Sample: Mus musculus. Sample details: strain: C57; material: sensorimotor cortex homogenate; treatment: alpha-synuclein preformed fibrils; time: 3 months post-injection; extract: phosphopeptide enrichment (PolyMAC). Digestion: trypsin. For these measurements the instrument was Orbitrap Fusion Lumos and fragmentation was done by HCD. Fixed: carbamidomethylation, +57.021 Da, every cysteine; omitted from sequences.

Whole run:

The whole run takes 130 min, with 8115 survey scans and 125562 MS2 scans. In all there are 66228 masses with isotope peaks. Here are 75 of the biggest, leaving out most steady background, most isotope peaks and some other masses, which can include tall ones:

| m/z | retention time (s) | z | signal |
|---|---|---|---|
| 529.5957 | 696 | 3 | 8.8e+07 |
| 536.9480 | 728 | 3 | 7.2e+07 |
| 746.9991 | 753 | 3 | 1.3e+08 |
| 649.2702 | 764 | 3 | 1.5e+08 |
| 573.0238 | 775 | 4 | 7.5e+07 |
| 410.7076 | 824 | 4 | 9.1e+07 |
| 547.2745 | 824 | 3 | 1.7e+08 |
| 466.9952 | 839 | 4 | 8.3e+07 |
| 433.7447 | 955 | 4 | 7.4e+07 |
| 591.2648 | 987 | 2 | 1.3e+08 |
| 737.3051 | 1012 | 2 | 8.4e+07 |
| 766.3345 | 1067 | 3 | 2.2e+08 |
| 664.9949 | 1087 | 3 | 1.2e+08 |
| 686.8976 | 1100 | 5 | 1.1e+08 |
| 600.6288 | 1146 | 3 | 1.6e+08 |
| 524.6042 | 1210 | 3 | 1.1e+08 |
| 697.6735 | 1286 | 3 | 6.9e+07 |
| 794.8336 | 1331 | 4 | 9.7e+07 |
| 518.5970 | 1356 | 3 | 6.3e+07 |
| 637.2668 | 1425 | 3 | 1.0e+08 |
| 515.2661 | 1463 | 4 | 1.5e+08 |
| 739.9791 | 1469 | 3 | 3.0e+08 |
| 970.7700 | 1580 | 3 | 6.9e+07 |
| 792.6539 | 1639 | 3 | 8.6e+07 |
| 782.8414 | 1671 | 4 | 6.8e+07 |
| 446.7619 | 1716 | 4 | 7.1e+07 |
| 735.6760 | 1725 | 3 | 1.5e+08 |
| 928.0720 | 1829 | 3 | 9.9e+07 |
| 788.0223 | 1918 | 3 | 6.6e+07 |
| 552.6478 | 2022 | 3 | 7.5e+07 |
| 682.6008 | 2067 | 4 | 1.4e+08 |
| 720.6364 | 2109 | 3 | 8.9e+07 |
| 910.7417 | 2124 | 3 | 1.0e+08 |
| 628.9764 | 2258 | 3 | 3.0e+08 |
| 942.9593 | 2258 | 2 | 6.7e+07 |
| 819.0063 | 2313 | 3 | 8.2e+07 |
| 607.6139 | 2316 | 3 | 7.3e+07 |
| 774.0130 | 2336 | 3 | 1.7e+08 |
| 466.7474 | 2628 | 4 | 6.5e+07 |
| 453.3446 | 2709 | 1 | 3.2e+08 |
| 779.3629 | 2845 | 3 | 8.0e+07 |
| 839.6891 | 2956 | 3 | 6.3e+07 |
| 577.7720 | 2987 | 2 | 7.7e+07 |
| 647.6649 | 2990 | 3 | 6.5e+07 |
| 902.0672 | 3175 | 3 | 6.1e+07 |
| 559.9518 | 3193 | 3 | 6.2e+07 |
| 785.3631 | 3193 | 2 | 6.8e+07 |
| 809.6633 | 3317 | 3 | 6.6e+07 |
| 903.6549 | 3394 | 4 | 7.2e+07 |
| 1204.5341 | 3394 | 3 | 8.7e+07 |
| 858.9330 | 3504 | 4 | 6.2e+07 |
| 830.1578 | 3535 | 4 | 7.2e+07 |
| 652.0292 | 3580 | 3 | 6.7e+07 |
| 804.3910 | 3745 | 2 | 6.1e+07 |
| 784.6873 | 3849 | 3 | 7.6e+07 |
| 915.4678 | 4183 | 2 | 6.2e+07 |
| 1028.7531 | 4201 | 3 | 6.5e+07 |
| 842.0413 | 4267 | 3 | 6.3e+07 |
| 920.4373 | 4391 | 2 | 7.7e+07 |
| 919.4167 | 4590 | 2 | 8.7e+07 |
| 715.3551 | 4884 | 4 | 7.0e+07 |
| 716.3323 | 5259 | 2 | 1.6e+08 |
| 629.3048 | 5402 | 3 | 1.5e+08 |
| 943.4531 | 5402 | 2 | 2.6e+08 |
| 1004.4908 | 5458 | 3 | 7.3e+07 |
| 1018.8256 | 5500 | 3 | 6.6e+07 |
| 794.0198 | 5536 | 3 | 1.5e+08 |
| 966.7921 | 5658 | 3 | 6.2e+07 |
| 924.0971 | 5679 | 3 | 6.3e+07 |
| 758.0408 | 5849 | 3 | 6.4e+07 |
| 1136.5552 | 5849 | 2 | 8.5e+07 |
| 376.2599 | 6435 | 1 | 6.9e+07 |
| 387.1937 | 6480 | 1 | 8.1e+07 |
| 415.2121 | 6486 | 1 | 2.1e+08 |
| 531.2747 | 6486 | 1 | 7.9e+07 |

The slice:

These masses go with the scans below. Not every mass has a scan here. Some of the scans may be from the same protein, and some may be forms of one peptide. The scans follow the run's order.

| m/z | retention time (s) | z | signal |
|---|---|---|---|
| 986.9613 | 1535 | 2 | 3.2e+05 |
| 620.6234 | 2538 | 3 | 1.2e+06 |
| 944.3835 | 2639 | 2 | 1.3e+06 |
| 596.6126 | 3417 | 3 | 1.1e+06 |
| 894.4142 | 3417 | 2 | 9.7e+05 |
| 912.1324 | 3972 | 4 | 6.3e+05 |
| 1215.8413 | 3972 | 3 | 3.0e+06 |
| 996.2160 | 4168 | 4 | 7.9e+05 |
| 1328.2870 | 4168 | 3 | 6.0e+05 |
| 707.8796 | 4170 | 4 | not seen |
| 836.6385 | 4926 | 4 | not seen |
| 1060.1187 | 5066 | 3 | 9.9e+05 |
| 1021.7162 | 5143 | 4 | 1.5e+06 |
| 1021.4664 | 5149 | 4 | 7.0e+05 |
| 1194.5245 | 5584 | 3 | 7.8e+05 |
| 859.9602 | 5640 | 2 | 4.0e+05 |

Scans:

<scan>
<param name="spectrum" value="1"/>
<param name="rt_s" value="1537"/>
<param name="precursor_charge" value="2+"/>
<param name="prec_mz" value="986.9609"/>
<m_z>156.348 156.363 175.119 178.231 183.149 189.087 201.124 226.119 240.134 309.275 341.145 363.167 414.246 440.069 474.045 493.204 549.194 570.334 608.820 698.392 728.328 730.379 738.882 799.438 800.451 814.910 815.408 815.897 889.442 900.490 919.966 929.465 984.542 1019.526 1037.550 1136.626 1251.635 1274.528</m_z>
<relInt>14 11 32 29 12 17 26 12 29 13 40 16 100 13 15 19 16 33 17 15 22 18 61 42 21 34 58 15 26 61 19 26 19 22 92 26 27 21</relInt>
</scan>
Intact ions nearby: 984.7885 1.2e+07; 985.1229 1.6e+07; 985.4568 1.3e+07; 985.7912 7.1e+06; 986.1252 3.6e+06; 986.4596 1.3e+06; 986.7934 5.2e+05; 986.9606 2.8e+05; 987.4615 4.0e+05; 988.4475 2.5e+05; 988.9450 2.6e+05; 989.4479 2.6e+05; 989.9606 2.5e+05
Putative IDs:
1. EVST[+79.9663]PQDVHTTQGVPAAR - 0.75
2. EVS[+79.9663]TPQDVHTTQGVPAAR - 0.20
Positional isomers that this scan does not fully resolve.
Protein: Intermembrane lipid transfer protein VPS13C (Vps13c, Q8BX70)
Fragment annotation (best match):
- 175.12: y1
- 201.12: a2
- 226.12: internal PQ
- 240.13: internal PAA
- 341.15: internal PQD
- 414.25: y4
- 570.33: y6
- 698.39: y7
- 738.88: y14++
- 799.44: y8
- 900.49: y9
- 1019.53: y10-H2O
- 1037.55: y10
- 1136.63: y11
- 1251.64: y12

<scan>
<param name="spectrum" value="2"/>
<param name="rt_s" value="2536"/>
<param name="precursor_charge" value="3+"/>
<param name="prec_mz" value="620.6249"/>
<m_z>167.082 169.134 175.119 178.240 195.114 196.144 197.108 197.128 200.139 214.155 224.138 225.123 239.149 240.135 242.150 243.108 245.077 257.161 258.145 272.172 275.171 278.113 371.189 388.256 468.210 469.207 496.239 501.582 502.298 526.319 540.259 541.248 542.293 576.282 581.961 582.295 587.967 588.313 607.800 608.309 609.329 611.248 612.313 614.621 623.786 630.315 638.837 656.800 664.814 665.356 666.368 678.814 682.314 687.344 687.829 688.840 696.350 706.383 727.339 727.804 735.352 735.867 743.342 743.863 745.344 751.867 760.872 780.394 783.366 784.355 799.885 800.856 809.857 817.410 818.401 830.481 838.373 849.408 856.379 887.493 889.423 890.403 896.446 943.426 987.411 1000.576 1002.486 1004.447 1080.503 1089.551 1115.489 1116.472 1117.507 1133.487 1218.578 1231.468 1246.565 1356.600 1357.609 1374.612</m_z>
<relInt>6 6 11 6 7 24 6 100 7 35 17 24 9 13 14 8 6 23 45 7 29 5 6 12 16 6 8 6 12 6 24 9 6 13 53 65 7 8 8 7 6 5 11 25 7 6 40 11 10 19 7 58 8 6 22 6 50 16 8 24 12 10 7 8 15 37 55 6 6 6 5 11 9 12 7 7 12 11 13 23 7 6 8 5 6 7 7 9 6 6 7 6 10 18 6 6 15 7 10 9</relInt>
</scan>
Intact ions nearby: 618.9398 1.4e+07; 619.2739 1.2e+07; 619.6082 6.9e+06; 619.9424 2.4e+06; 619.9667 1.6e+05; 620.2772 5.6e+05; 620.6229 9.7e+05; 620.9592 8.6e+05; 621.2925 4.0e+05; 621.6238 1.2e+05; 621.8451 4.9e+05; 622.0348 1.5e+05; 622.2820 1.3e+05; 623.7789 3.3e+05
Putative IDs:
1. QLEDGRTLS[+79.9663]DYNIQK - 0.99
Protein: Ubiquitin-ribosomal protein eS31 fusion protein (Rps27a, P62983) (or a close relative)
Fragment annotation:
- 214.16: a2
- 224.14: b2-H2O
- 225.12: b2-NH3
- 242.15: b2
- 245.08: internal ED
- 257.16: y2-H2O
- 258.15: y2-NH3
- 275.17: y2
- 278.11: internal YN
- 371.19: b3
- 388.26: y3
- 468.21: b4-H2O
- 502.30: y4
- 587.97: precursor-H3PO4+++
- 614.62: precursor-H2O+++
- 638.84: y11-H3PO4++
- 665.36: y5
- 678.81: y11-H2O++
- 682.31: b6-NH3
- 687.83: y11++
- 696.35: y12-H3PO4++
- 727.80: b12-H2O++
- 745.34: y12++
- 760.87: y13-H3PO4++
- 780.39: y6
- 783.37: b7-NH3
- 784.36: b13-H2O++
- 800.86: y13-H2O++
- 809.86: y13++
- 817.41: y14-H3PO4++
- 849.41: y7-H3PO4
- 896.45: b8-NH3
- 1357.61: y11-NH3
- 1374.61: b12-H3PO4

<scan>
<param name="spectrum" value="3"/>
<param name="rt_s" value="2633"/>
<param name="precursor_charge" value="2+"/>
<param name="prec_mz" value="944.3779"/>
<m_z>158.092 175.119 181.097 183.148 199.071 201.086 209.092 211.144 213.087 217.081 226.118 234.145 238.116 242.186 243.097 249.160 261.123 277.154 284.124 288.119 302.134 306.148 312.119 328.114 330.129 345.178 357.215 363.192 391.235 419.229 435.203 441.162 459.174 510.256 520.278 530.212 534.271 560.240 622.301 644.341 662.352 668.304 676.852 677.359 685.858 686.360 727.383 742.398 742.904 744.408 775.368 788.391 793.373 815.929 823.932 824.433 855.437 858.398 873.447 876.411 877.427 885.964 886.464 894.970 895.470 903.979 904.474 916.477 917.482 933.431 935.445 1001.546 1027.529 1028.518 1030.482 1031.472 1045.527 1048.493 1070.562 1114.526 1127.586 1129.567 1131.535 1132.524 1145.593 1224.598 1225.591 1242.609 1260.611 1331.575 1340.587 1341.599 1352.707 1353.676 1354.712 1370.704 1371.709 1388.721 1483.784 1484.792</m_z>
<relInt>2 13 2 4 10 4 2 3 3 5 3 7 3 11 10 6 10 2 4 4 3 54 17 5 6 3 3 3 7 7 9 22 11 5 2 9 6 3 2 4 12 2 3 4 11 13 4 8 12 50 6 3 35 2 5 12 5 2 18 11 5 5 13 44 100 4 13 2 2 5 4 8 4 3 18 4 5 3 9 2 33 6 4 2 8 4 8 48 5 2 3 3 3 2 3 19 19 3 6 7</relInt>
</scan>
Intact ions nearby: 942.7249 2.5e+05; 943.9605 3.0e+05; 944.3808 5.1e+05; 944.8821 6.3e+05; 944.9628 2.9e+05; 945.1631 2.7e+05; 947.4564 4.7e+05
Putative IDs:
1. [+42.0106]-AESEAET[+79.9663]PGTPGEFESK - 0.90
2. [+42.0106]-AESEAETPGT[+79.9663]PGEFESK - 0.05
Positional isomers that this scan does not fully resolve.
Protein: Sulfotransferase 4A1 (Sult4a1, P63046)
Fragment annotation (best match):
- 234.15: y2
- 243.10: b2
- 302.13: a3
- 312.12: b3-H2O
- 330.13: b3
- 345.18: y3-H2O
- 441.16: b4-H2O
- 459.17: b4
- 510.26: y4
- 530.21: b5
- 775.37: y7-H2O
- 793.37: y7
- 876.41: y8-H2O
- 933.43: y9-H2O
- 1030.48: y10-H2O
- 1031.47: y10-NH3
- 1048.49: y10
- 1131.54: y11-H3PO4

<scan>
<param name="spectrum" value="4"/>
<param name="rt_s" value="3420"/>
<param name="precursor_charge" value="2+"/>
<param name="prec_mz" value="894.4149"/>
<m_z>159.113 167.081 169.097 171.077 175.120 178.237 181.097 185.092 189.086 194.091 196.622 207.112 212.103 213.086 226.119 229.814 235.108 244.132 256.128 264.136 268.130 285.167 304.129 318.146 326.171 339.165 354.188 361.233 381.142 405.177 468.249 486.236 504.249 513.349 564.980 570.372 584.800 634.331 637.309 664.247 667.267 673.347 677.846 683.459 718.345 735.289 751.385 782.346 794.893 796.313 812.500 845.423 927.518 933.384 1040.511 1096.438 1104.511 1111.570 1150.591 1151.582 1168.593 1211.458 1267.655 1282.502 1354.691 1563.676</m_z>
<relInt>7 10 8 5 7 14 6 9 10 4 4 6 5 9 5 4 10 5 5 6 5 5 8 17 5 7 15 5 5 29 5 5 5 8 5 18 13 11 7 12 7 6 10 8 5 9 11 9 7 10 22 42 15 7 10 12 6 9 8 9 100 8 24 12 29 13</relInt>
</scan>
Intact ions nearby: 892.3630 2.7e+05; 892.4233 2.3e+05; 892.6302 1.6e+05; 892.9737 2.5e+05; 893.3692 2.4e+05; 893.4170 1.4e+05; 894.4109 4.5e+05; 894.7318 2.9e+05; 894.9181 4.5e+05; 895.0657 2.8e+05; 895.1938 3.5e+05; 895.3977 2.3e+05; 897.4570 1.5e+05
Putative IDs:
1. TSFSVGS[+79.9663]DDELGPIRK - 0.99
Protein: Rho GTPase-activating protein 35 (Arhgap35, Q91YM2)
Fragment annotation:
- 171.08: b2-H2O
- 189.09: b2
- 207.11: internal SF-CO
- 235.11: internal SF
- 318.15: b3-H2O
- 405.18: b4-H2O
- 504.25: b5-H2O
- 513.35: y4
- 570.37: y5
- 584.80: y11-H3PO4++
- 634.33: y12-H3PO4++
- 677.85: y13-H3PO4++
- 683.46: y6
- 751.39: y14-H3PO4++
- 794.89: y15-H3PO4++
- 812.50: y7
- 845.42: precursor-H3PO4++
- 927.52: y8
- 1111.57: y10-H3PO4
- 1168.59: y11-H3PO4
- 1267.66: y12-H3PO4
- 1354.69: y13-H3PO4

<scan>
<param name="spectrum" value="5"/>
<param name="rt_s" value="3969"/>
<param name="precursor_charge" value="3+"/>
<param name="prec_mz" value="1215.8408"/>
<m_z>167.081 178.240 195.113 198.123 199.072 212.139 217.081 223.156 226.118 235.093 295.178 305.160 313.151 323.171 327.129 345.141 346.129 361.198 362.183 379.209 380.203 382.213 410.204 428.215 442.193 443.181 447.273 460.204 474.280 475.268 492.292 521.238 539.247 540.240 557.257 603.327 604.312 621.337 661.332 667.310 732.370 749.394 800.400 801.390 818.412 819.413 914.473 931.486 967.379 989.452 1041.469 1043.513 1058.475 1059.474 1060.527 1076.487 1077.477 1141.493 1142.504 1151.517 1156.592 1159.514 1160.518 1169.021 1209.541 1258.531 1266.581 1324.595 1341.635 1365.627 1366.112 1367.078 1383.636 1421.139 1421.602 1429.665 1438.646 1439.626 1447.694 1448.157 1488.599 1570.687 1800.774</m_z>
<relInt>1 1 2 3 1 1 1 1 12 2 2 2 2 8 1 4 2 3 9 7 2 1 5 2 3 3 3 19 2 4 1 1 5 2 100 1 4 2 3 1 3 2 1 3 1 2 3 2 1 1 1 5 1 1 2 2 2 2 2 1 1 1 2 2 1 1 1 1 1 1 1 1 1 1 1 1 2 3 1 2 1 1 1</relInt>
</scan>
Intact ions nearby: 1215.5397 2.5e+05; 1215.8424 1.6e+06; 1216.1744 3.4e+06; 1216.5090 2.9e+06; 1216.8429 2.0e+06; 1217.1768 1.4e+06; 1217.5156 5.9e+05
Putative IDs:
1. QLHIEGAS[+79.9663]LELS[+79.9663]DDDTESKTSDVNDTQPPQSE - 0.30
2. QLHIEGAS[+79.9663]LELSDDDTESKTS[+79.9663]DVNDTQPPQSE - 0.20
3. QLHIEGAS[+79.9663]LELSDDDTES[+79.9663]KTSDVNDTQPPQSE - 0.15
4. QLHIEGAS[+79.9663]LELSDDDTESKT[+79.9663]SDVNDTQPPQSE - 0.10
Positional isomers that this scan does not fully resolve.
Protein: Myosin-10 (Myh10, Q61879), if the peptide is right
Fragment annotation (best match):
- 195.11: internal PP
- 198.12: internal QP-CO
- 217.08: y2-H2O
- 226.12: internal QP
- 235.09: y2
- 313.15: internal PQS
- 323.17: internal QPP
- 345.14: y3-H2O
- 346.13: y3-NH3
- 361.20: b3-H2O
- 362.18: b3-NH3
- 379.21: b3
- 410.20: internal PPQS
- 442.19: y4-H2O
- 443.18: y4-NH3
- 460.20: y4
- 474.28: b4-H2O
- 475.27: b4-NH3
- 492.29: b4
- 539.25: y5-H2O
- 557.26: y5
- 603.33: b5-H2O
- 604.31: b5-NH3
- 621.34: b5
- 661.33: b6-NH3
- 667.31: y6-H2O
- 732.37: b7-NH3
- 749.39: b7
- 818.41: b8-H3PO4
- 1141.49: b10-NH3
- 1142.50: b10-NH3 M+1
- 1570.69: b14-H3PO4

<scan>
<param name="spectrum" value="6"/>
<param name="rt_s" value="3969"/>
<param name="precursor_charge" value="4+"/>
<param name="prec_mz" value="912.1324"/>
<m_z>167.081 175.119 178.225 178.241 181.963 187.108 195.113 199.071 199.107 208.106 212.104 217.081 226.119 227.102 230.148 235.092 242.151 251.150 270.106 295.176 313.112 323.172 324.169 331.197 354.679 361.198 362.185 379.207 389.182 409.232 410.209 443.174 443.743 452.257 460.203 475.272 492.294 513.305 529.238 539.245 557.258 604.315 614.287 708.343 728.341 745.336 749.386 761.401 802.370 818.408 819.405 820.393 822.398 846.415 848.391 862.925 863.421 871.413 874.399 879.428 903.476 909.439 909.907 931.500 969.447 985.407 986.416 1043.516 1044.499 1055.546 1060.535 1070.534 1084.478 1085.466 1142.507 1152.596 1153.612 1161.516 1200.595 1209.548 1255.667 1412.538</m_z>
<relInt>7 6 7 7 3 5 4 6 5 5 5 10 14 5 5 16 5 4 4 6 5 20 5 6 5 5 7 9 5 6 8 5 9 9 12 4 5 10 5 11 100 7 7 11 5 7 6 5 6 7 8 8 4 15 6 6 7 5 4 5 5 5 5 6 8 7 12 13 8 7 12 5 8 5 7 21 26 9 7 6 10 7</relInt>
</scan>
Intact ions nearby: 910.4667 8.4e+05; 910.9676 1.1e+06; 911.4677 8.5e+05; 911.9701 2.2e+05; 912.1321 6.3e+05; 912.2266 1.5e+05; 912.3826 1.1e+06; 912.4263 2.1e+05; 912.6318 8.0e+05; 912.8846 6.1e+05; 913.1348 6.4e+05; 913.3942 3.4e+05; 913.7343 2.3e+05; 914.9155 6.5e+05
Putative IDs:
1. QLHIEGAS[+79.9663]LELS[+79.9663]DDDTESKTSDVNDTQPPQSE - 0.15
2. QLHIEGASLELSDDDTES[+79.9663]KTS[+79.9663]DVNDTQPPQSE - 0.05
3. QLHIEGASLELS[+79.9663]DDDTES[+79.9663]KTSDVNDTQPPQSE - 0.05
4. QLHIEGASLELS[+79.9663]DDDTESKTS[+79.9663]DVNDTQPPQSE - 0.05
Positional isomers that this scan does not fully resolve.
Protein: Myosin-10 (Myh10, Q61879), if the peptide is right
Fragment annotation (best match):
- 217.08: y2-H2O
- 235.09: y2
- 242.15: b2
- 323.17: internal QPP
- 361.20: b3-H2O
- 362.19: b3-NH3
- 379.21: b3
- 443.17: y4-NH3
- 460.20: y4
- 475.27: b4-NH3
- 492.29: b4
- 539.25: y5-H2O
- 557.26: y5
- 604.32: b5-NH3
- 728.34: b13-H3PO4++
- 749.39: b7
- 818.41: b8-H3PO4
- 931.50: b9-H3PO4
- 1060.54: b10-H3PO4

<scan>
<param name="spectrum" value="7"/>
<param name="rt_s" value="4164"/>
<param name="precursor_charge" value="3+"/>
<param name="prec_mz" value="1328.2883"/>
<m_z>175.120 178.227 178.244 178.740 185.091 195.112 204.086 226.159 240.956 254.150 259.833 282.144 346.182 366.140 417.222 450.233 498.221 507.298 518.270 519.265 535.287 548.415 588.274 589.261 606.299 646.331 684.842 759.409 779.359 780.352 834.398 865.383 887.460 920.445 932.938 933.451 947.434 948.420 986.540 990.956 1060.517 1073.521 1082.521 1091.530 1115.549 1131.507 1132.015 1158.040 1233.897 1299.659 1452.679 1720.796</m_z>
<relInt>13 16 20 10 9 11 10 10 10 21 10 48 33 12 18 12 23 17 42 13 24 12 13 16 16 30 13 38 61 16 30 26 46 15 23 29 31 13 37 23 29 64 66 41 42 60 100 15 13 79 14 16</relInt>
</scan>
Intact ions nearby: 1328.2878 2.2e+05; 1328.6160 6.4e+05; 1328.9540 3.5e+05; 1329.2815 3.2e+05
Putative IDs:
1. QYLNSPPSPGVEDPAPAPPSPGVCTS[+79.9663]PSEVQLQTAGGGR at M+1 - 0.85
Protein: Ankyrin repeat domain 34A (Ankrd34a, B2RW11)
Fragment annotation:
- 175.12: y1
- 185.09: internal SP
- 195.11: internal PP
- 254.15: internal PGV
- 282.14: internal SPP
- 346.18: y4
- 417.22: y5
- 450.23: internal PAPPS
- 498.22: internal PGVED
- 518.27: y6
- 519.27: b4
- 535.29: internal PPSPGV
- 588.27: b5-H2O
- 589.26: b5-NH3
- 606.30: b5
- 646.33: y7
- 684.84: y14-H3PO4++
- 759.41: y8
- 887.46: y9
- 986.54: y10
- 990.96: y19++
- 1082.52: y22-H3PO4++
- 1131.51: y22++
- 1132.02: y22++ M+1
- 1158.04: y23-H2O++
- 1299.66: y13
- 1720.80: b17

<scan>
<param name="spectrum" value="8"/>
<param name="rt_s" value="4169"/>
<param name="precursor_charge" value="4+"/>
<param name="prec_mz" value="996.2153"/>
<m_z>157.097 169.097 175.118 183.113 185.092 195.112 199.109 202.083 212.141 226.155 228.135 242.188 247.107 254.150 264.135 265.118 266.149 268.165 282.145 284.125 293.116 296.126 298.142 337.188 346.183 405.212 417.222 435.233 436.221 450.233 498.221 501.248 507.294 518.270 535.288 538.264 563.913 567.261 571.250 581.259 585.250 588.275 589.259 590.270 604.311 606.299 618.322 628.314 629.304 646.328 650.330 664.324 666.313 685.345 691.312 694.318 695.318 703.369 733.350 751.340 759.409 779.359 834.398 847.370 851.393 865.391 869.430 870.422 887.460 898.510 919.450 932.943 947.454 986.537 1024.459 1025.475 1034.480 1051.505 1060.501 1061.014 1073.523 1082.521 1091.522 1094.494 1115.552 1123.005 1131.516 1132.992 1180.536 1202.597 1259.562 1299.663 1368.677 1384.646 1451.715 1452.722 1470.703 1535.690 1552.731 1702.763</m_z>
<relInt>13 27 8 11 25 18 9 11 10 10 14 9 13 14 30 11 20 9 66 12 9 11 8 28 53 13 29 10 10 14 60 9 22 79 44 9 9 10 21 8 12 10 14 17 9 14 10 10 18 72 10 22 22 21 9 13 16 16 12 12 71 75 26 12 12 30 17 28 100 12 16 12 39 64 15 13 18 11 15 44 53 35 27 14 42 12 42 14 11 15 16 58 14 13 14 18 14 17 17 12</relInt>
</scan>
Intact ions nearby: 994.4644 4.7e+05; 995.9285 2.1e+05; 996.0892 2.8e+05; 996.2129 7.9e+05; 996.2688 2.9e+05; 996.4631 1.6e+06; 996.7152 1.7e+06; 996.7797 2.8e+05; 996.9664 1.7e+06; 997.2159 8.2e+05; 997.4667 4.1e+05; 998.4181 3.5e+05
Putative IDs:
1. QYLNSPPSPGVEDPAPAPPSPGVCTS[+79.9663]PSEVQLQTAGGGR - 0.45
2. QYLNSPPSPGVEDPAPAPPS[+79.9663]PGVCTSPSEVQLQTAGGGR - 0.40
Positional isomers that this scan does not fully resolve.
Protein: Ankyrin repeat domain 34A (Ankrd34a, B2RW11)
Fragment annotation (best match):
- 157.10: internal GV
- 169.10: internal PA
- 175.12: y1
- 185.09: internal SP
- 195.11: internal PP
- 202.08: internal NS
- 228.14: internal LN
- 254.15: internal PGV
- 264.14: a2
- 266.15: internal PAP
- 282.15: internal SPP
- 284.13: internal DPA
- 337.19: internal PAPA
- 346.18: y4
- 405.21: b3
- 417.22: y5
- 435.23: y9-H2O++
- 436.22: internal PPSPG
- 450.23: internal PAPPS
- 498.22: internal PGVED
- 501.25: b4-H2O
- 518.27: y6
- 535.29: internal PPSPGV
- 588.28: b5-H2O
- 589.26: b5-NH3
- 606.30: b5
- 628.31: y7-H2O
- 629.30: y7-NH3
- 646.33: y7
- 650.33: y13++
- 759.41: y8
- 869.43: b8-H2O
- 887.46: y9
- 986.54: y10
- 1024.46: b10-NH3
- 1025.48: y20-H2O++
- 1034.48: y20++
- 1082.52: y22-H3PO4++
- 1123.01: y22-NH3++
- 1131.52: y22++
- 1202.60: y12
- 1299.66: y13
- 1368.68: y14-H3PO4
- 1384.65: b13
- 1535.69: b15-NH3
- 1552.73: b15

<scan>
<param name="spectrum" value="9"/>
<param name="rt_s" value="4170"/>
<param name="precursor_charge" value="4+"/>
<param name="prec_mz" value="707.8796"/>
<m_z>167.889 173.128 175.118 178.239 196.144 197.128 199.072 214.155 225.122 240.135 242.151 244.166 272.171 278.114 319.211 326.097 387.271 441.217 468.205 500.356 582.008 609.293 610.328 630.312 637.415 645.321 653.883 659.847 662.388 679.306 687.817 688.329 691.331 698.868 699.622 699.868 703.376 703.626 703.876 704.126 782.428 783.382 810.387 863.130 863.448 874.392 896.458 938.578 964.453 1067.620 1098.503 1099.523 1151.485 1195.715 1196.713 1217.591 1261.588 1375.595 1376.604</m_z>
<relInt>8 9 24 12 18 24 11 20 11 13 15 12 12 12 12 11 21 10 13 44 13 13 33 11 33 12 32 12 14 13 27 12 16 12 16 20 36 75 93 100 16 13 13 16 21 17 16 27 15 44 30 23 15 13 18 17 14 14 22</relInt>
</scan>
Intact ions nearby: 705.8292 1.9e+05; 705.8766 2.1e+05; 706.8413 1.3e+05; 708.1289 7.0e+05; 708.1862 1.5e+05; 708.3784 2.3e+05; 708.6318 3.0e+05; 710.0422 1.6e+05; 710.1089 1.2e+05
Putative IDs:
1. QLEDGRTLSDYNIQKESTLHLVLR - 0.90
Protein: Ubiquitin-ribosomal protein eS31 fusion protein (Rps27a, P62983) (or a close relative)
Fragment annotation:
- 175.12: y1
- 214.16: a2
- 225.12: b2-NH3
- 242.15: b2
- 278.11: internal YN
- 319.21: y5++
- 387.27: y3
- 468.21: b4-H2O
- 500.36: y4
- 610.33: y15+++
- 637.42: y5
- 653.88: y11-NH3++
- 662.39: y11++
- 687.82: b12-H2O++
- 703.38: precursor-H2O++++
- 703.63: precursor-NH3++++
- 703.88: precursor-NH3++++ M+1
- 704.13: precursor-NH3++++ M+2
- 863.13: y22+++
- 938.58: y8
- 1067.62: y9
- 1098.50: b10-NH3
- 1195.72: y10
- 1196.71: y10 M+1

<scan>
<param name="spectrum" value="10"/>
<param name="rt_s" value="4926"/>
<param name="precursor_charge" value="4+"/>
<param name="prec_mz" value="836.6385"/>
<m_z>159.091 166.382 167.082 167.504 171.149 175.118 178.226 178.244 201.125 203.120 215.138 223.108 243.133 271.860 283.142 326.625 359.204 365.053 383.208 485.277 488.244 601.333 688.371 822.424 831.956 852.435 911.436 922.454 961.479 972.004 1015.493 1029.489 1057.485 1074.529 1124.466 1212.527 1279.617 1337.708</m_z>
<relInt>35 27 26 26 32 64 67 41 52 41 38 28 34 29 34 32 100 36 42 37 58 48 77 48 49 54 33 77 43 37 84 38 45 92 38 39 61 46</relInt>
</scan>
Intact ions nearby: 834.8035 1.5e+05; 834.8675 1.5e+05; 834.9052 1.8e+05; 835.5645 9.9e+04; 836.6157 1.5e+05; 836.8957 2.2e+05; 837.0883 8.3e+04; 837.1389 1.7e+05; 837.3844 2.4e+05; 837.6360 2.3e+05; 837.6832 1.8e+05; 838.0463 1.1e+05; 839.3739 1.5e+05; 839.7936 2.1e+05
Putative IDs:
1. VMGS[+79.9663]PEKSDIYDVGAGQHLELDYASLEPSR - 0.70
2. VMGSPEKS[+79.9663]DIYDVGAGQHLELDYASLEPSR - 0.15
Positional isomers that this scan does not fully resolve.
Protein: Intermembrane lipid transfer protein VPS13C (Vps13c, Q8BX70)
Fragment annotation (best match):
- 175.12: y1
- 203.12: a2
- 359.20: y3
- 488.24: y4
- 601.33: y5
- 688.37: y6
- 922.45: y8
- 1124.47: b10
- 1279.62: y11

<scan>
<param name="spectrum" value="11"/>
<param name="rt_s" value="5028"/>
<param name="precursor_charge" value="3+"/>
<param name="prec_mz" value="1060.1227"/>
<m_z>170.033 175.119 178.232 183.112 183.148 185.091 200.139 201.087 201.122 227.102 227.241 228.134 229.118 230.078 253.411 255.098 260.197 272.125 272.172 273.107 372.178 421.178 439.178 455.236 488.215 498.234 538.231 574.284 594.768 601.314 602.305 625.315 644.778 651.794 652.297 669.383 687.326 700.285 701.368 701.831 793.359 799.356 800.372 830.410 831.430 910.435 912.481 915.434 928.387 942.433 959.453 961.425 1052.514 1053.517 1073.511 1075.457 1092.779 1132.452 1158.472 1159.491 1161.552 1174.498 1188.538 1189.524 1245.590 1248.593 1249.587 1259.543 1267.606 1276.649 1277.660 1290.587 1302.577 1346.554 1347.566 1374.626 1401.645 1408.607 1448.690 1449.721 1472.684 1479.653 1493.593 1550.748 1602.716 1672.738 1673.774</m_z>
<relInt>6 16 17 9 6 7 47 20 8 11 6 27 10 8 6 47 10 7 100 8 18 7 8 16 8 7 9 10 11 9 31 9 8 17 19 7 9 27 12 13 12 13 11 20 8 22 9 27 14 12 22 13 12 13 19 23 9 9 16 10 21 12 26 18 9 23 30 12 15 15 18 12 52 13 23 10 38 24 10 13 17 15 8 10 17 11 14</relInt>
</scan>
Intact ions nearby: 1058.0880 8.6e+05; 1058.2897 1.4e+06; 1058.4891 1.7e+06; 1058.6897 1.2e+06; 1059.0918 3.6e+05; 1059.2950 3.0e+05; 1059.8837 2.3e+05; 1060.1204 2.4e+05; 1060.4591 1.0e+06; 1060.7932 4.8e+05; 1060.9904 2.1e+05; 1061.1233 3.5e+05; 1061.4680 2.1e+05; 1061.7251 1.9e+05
Putative IDs:
1. NIIEATHMYDNVAEACSTTEEVFNS[+79.9663]PR - 0.99
Protein: Rho GTPase-activating protein 35 (Arhgap35, Q91YM2)
Fragment annotation:
- 175.12: y1
- 200.14: a2
- 201.09: internal EA
- 201.12: internal EV-CO
- 228.13: b2
- 229.12: internal EV
- 230.08: internal DN
- 272.13: internal AEA
- 272.17: y2
- 439.18: y3
- 455.24: y4-H3PO4
- 594.77: b10++
- 602.31: y5-H3PO4
- 625.32: b6-NH3
- 651.79: b11++
- 652.30: b11++ M+1
- 700.29: y5
- 701.37: y6-H3PO4
- 799.36: y6
- 830.41: y7-H3PO4
- 910.44: b8
- 928.39: y7
- 959.45: y8-H3PO4
- 1073.51: b9
- 1158.47: y9
- 1161.55: y10-H3PO4
- 1188.54: b10
- 1248.59: y11-H3PO4
- 1249.59: y11-H3PO4 M+1
- 1259.54: y10
- 1302.58: b11
- 1346.55: y11
- 1401.65: b12
- 1408.61: y12-H3PO4
- 1472.68: b13
- 1479.65: y13-H3PO4
- 1493.59: b26-H2O++
- 1672.74: b15

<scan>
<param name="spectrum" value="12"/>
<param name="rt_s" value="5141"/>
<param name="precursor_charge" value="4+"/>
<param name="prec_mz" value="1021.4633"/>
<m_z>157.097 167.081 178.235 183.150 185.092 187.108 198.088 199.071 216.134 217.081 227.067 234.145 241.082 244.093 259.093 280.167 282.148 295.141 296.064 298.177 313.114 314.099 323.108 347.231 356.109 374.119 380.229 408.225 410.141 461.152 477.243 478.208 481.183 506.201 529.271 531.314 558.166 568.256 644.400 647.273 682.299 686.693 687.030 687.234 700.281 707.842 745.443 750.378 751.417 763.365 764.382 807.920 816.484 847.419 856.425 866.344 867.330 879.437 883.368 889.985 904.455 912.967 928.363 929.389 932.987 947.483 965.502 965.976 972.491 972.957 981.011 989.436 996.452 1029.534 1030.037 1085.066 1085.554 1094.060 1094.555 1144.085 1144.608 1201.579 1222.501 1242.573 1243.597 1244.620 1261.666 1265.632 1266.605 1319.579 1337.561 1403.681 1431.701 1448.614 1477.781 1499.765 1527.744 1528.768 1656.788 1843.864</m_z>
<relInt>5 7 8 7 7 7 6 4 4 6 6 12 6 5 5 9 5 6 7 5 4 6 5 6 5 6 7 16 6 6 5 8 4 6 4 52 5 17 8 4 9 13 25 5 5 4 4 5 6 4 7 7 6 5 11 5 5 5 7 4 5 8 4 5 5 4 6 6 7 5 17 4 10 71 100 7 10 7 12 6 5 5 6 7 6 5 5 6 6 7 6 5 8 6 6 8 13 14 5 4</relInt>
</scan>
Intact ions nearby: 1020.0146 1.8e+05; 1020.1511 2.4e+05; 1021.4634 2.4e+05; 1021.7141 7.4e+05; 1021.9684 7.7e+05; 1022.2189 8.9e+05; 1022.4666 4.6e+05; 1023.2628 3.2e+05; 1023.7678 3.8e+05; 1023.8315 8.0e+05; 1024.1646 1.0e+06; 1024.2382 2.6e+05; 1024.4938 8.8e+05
Putative IDs:
1. AGS[+79.9663]PLCNSNLQDSEEDVEPPSYHLFREDATLPSLSK - 0.99
Protein: Rho GTPase-activating protein 35 (Arhgap35, Q91YM2)
Fragment annotation:
- 198.09: b3-H3PO4
- 216.13: y2-H2O
- 234.15: y2
- 280.17: internal LPS-H2O
- 295.14: b4-H3PO4
- 296.06: b3
- 298.18: internal LPS
- 347.23: y3
- 356.11: internal EED-H2O
- 374.12: internal EED
- 408.23: b5-H3PO4
- 461.15: internal DSEE
- 478.21: a5
- 506.20: b5
- 531.31: y5
- 568.26: b6-H3PO4
- 644.40: y6
- 682.30: b7-H3PO4
- 686.69: y18+++
- 687.03: y18+++ M+1
- 745.44: y7
- 816.48: y8
- 883.37: b9-H3PO4
- 972.49: y17-NH3++
- 981.01: y17++
- 996.45: b10-H3PO4
- 1029.53: y18++
- 1030.04: y18++ M+1
- 1085.07: y19-H2O++
- 1085.55: y19-NH3++
- 1094.06: y19++
- 1094.56: y19++ M+1
- 1222.50: b11
- 1265.63: y22++

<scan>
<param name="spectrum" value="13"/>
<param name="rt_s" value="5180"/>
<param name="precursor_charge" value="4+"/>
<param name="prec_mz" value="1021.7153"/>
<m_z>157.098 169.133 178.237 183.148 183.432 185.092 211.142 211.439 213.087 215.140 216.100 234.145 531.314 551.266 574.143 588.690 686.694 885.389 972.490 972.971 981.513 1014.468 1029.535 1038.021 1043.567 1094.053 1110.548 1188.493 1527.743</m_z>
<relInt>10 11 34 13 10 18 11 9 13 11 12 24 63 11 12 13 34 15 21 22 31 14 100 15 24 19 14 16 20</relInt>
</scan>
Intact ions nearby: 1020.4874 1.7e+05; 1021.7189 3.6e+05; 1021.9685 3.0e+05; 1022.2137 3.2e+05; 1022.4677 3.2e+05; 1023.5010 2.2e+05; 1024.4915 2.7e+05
Putative IDs:
1. AGSPLCNSNLQDS[+79.9663]EEDVEPPSYHLFREDATLPSLSK at M+1 - 0.35
2. AGSPLCNS[+79.9663]NLQDSEEDVEPPSYHLFREDATLPSLSK at M+1 - 0.10
3. AGS[+79.9663]PLCNSNLQDSEEDVEPPSYHLFREDATLPSLSK at M+1 - 0.05
Positional isomers that this scan does not fully resolve.
Protein: Rho GTPase-activating protein 35 (Arhgap35, Q91YM2), if the peptide is right
Fragment annotation (best match):
- 157.10: internal SP-CO
- 185.09: internal SP
- 215.14: internal TL
- 216.10: b3
- 234.15: y2
- 531.31: y5
- 686.69: y18+++
- 972.49: y17-NH3++
- 1014.47: b10
- 1029.54: y18++
- 1094.05: y19++

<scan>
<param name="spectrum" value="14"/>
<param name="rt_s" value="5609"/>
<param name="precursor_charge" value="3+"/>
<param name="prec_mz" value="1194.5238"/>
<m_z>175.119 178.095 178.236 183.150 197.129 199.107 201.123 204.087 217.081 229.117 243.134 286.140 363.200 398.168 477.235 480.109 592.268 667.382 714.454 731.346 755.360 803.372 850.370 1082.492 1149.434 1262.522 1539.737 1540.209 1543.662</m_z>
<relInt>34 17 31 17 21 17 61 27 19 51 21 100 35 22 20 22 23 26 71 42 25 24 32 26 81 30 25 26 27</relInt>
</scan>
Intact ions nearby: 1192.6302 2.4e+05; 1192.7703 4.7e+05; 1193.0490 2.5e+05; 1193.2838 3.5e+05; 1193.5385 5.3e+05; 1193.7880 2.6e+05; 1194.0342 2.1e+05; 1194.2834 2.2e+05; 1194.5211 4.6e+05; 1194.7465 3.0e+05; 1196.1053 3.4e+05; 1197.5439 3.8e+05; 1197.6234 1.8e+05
Putative IDs:
1. DLGLPPDSASTVLSSELESSSFIDS[+79.9663]DEEDNTSR at M+2 - 0.85
Protein: Segment polarity protein dishevelled homolog DVL-1 (Dvl1, P51141)
Fragment annotation:
- 175.12: y1
- 201.12: a2
- 217.08: internal SE
- 229.12: b2
- 243.13: internal EL
- 286.14: b3
- 363.20: y3
- 477.24: y4
- 592.27: y5
- 850.37: y7
- 1149.43: y10-H3PO4
- 1262.52: y11-H3PO4

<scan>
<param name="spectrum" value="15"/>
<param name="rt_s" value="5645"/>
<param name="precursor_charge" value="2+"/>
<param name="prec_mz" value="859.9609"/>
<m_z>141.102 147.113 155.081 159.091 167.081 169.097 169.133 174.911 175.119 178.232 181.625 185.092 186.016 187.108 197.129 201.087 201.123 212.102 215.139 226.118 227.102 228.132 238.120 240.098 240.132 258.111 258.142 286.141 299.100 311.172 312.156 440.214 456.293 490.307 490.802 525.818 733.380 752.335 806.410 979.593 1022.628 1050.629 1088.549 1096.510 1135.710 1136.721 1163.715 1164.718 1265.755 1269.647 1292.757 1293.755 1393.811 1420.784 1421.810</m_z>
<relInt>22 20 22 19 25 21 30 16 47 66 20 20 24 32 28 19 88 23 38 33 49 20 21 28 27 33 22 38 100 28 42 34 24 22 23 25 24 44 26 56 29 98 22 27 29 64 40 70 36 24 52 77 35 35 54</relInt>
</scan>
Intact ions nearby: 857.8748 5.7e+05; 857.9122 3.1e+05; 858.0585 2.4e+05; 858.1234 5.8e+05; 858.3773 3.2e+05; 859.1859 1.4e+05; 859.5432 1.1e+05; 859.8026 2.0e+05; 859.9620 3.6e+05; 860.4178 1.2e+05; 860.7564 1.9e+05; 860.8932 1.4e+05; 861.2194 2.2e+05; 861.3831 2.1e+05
Putative IDs:
1. SVLRPELLAAIEQLS[+79.9663] - 0.99
Protein: UBX domain-containing protein 6 (Ubxn6, Q99PL6)
Fragment annotation:
- 169.10: b2-H2O
- 186.02: y1
- 187.11: b2
- 201.12: y2-H3PO4
- 299.10: y2
- 456.29: b4
- 525.82: b10++
- 979.59: b9
- 1022.63: a10
- 1050.63: b10
- 1163.72: b11
- 1292.76: b12
- 1293.76: b12 M+1

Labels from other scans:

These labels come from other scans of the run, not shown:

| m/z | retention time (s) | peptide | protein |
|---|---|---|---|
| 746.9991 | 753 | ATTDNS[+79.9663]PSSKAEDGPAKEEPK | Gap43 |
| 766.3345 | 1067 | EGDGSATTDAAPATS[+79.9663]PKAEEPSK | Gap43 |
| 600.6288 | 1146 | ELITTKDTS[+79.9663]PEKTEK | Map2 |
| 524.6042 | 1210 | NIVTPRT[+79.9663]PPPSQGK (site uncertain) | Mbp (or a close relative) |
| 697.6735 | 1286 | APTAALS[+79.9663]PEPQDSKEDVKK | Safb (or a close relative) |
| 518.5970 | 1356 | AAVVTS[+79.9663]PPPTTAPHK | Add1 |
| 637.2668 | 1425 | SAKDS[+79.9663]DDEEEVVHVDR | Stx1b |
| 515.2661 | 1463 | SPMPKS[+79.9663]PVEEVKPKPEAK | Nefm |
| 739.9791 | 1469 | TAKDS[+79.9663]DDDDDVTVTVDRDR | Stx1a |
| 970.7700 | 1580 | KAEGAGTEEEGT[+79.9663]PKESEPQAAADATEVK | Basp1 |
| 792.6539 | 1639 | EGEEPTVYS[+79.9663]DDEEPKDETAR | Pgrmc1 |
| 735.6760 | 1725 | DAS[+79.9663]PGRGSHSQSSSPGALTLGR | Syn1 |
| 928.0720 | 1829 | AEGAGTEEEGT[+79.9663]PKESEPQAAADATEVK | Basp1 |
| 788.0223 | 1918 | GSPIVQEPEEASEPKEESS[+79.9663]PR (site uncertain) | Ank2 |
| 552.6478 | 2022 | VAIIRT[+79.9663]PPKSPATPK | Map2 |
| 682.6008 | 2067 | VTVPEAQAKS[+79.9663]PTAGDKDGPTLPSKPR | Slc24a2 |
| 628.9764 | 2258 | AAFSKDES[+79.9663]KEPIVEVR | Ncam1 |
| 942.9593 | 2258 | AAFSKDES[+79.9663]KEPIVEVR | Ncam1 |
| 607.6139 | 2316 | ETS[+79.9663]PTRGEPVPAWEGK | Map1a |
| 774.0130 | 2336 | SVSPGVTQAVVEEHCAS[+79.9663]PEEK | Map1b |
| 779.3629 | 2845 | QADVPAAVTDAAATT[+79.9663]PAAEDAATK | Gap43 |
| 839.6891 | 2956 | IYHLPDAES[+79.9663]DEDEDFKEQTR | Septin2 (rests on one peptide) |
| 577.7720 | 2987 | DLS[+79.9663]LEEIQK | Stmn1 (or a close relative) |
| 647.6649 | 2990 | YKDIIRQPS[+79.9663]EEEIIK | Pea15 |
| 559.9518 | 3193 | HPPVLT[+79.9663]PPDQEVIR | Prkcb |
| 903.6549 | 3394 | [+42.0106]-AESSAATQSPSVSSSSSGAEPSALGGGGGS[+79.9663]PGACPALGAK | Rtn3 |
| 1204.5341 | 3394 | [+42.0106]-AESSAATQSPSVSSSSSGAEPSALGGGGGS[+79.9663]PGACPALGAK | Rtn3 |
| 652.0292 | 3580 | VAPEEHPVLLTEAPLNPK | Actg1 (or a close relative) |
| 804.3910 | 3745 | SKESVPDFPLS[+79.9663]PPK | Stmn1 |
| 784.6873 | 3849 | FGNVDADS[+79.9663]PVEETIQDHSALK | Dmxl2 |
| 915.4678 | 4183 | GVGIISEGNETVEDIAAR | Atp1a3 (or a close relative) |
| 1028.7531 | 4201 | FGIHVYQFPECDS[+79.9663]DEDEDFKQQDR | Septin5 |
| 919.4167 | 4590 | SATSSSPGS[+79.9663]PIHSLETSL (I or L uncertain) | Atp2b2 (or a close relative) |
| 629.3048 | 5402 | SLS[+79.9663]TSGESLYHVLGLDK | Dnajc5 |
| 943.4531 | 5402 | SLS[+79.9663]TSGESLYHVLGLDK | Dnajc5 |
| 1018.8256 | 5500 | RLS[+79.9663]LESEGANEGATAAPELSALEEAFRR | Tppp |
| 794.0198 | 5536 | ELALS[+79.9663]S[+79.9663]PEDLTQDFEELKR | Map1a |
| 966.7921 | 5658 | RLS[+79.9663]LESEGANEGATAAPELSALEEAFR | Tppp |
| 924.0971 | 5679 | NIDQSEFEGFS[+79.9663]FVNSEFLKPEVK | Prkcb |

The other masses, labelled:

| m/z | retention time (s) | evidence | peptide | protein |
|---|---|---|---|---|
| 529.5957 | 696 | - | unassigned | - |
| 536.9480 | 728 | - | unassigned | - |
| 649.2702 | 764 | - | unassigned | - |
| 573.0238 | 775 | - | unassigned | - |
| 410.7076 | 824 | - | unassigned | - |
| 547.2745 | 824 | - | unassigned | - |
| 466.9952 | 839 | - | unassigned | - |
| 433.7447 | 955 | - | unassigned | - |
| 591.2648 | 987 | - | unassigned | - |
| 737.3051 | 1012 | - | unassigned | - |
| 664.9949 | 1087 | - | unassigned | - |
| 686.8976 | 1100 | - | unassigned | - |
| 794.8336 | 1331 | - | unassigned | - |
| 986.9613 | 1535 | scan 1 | EVST[+79.9663]PQDVHTTQGVPAAR (site uncertain) | Vps13c |
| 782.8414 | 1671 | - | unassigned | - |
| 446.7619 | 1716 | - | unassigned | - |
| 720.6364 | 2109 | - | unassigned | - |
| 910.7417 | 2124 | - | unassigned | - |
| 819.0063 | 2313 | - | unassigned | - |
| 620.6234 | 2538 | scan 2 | QLEDGRTLS[+79.9663]DYNIQK | Rps27a (or a close relative) |
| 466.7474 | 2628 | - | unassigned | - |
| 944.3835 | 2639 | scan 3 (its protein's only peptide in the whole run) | [+42.0106]-AESEAET[+79.9663]PGTPGEFESK (site uncertain) | Sult4a1 (rests on one peptide) |
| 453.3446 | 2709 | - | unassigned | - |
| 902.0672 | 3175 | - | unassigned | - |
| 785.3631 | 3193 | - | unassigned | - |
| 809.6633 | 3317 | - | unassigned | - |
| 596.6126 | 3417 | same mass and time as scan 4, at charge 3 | TSFSVGS[+79.9663]DDELGPIRK | Arhgap35 |
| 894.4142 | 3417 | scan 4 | TSFSVGS[+79.9663]DDELGPIRK | Arhgap35 |
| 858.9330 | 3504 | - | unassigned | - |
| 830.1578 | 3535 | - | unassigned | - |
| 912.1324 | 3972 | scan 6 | QLHIEGAS[+79.9663]LELS[+79.9663]DDDTESKTSDVNDTQPPQSE (only a guess) | Myh10, if the peptide is right |
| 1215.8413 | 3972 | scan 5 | QLHIEGAS[+79.9663]LELS[+79.9663]DDDTESKTSDVNDTQPPQSE (only a guess) | Myh10, if the peptide is right |
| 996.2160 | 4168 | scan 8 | QYLNSPPSPGVEDPAPAPPSPGVCTS[+79.9663]PSEVQLQTAGGGR (site uncertain) | Ankrd34a |
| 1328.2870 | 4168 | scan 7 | QYLNSPPSPGVEDPAPAPPSPGVCTS[+79.9663]PSEVQLQTAGGGR at M+1 | Ankrd34a |
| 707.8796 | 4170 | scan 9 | QLEDGRTLSDYNIQKESTLHLVLR | Rps27a (or a close relative) |
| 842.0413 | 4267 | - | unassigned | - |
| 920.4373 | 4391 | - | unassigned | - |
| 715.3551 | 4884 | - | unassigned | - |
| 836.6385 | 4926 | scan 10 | VMGS[+79.9663]PEKSDIYDVGAGQHLELDYASLEPSR (site uncertain) | Vps13c |
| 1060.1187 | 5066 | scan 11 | NIIEATHMYDNVAEACSTTEEVFNS[+79.9663]PR | Arhgap35 |
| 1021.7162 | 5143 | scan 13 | AGSPLCNSNLQDS[+79.9663]EEDVEPPSYHLFREDATLPSLSK at M+1 (only a guess) | Arhgap35, if the peptide is right |
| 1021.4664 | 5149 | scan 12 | AGS[+79.9663]PLCNSNLQDSEEDVEPPSYHLFREDATLPSLSK | Arhgap35 |
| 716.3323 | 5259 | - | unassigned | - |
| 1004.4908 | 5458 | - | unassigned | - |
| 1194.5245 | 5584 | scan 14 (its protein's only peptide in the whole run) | DLGLPPDSASTVLSSELESSSFIDS[+79.9663]DEEDNTSR at M+2 | Dvl1 (rests on one peptide) |
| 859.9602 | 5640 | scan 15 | SVLRPELLAAIEQLS[+79.9663] | Ubxn6 |
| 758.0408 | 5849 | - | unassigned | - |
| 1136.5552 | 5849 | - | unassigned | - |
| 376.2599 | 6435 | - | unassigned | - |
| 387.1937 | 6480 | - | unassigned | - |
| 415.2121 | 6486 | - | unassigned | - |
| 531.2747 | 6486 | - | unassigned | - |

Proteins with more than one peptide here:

- Scans 1 and 10: 2 peptides of Intermembrane lipid transfer protein VPS13C (Vps13c, Q8BX70). These scans cover residues 1394-1411 and 2439-2468 of its 3748 residues.
- Scans 2 and 9: 2 peptides of Ubiquitin-ribosomal protein eS31 fusion protein (Rps27a, P62983). These scans cover residues 49-72 of its 156 residues. Each could also come from a close relative.
- Scans 4, 11 and 12: 3 peptides of Rho GTPase-activating protein 35 (Arhgap35, Q91YM2). These scans cover residues 946-1008 and 1173-1188 of its 1499 residues. Scan 13 may belong here too.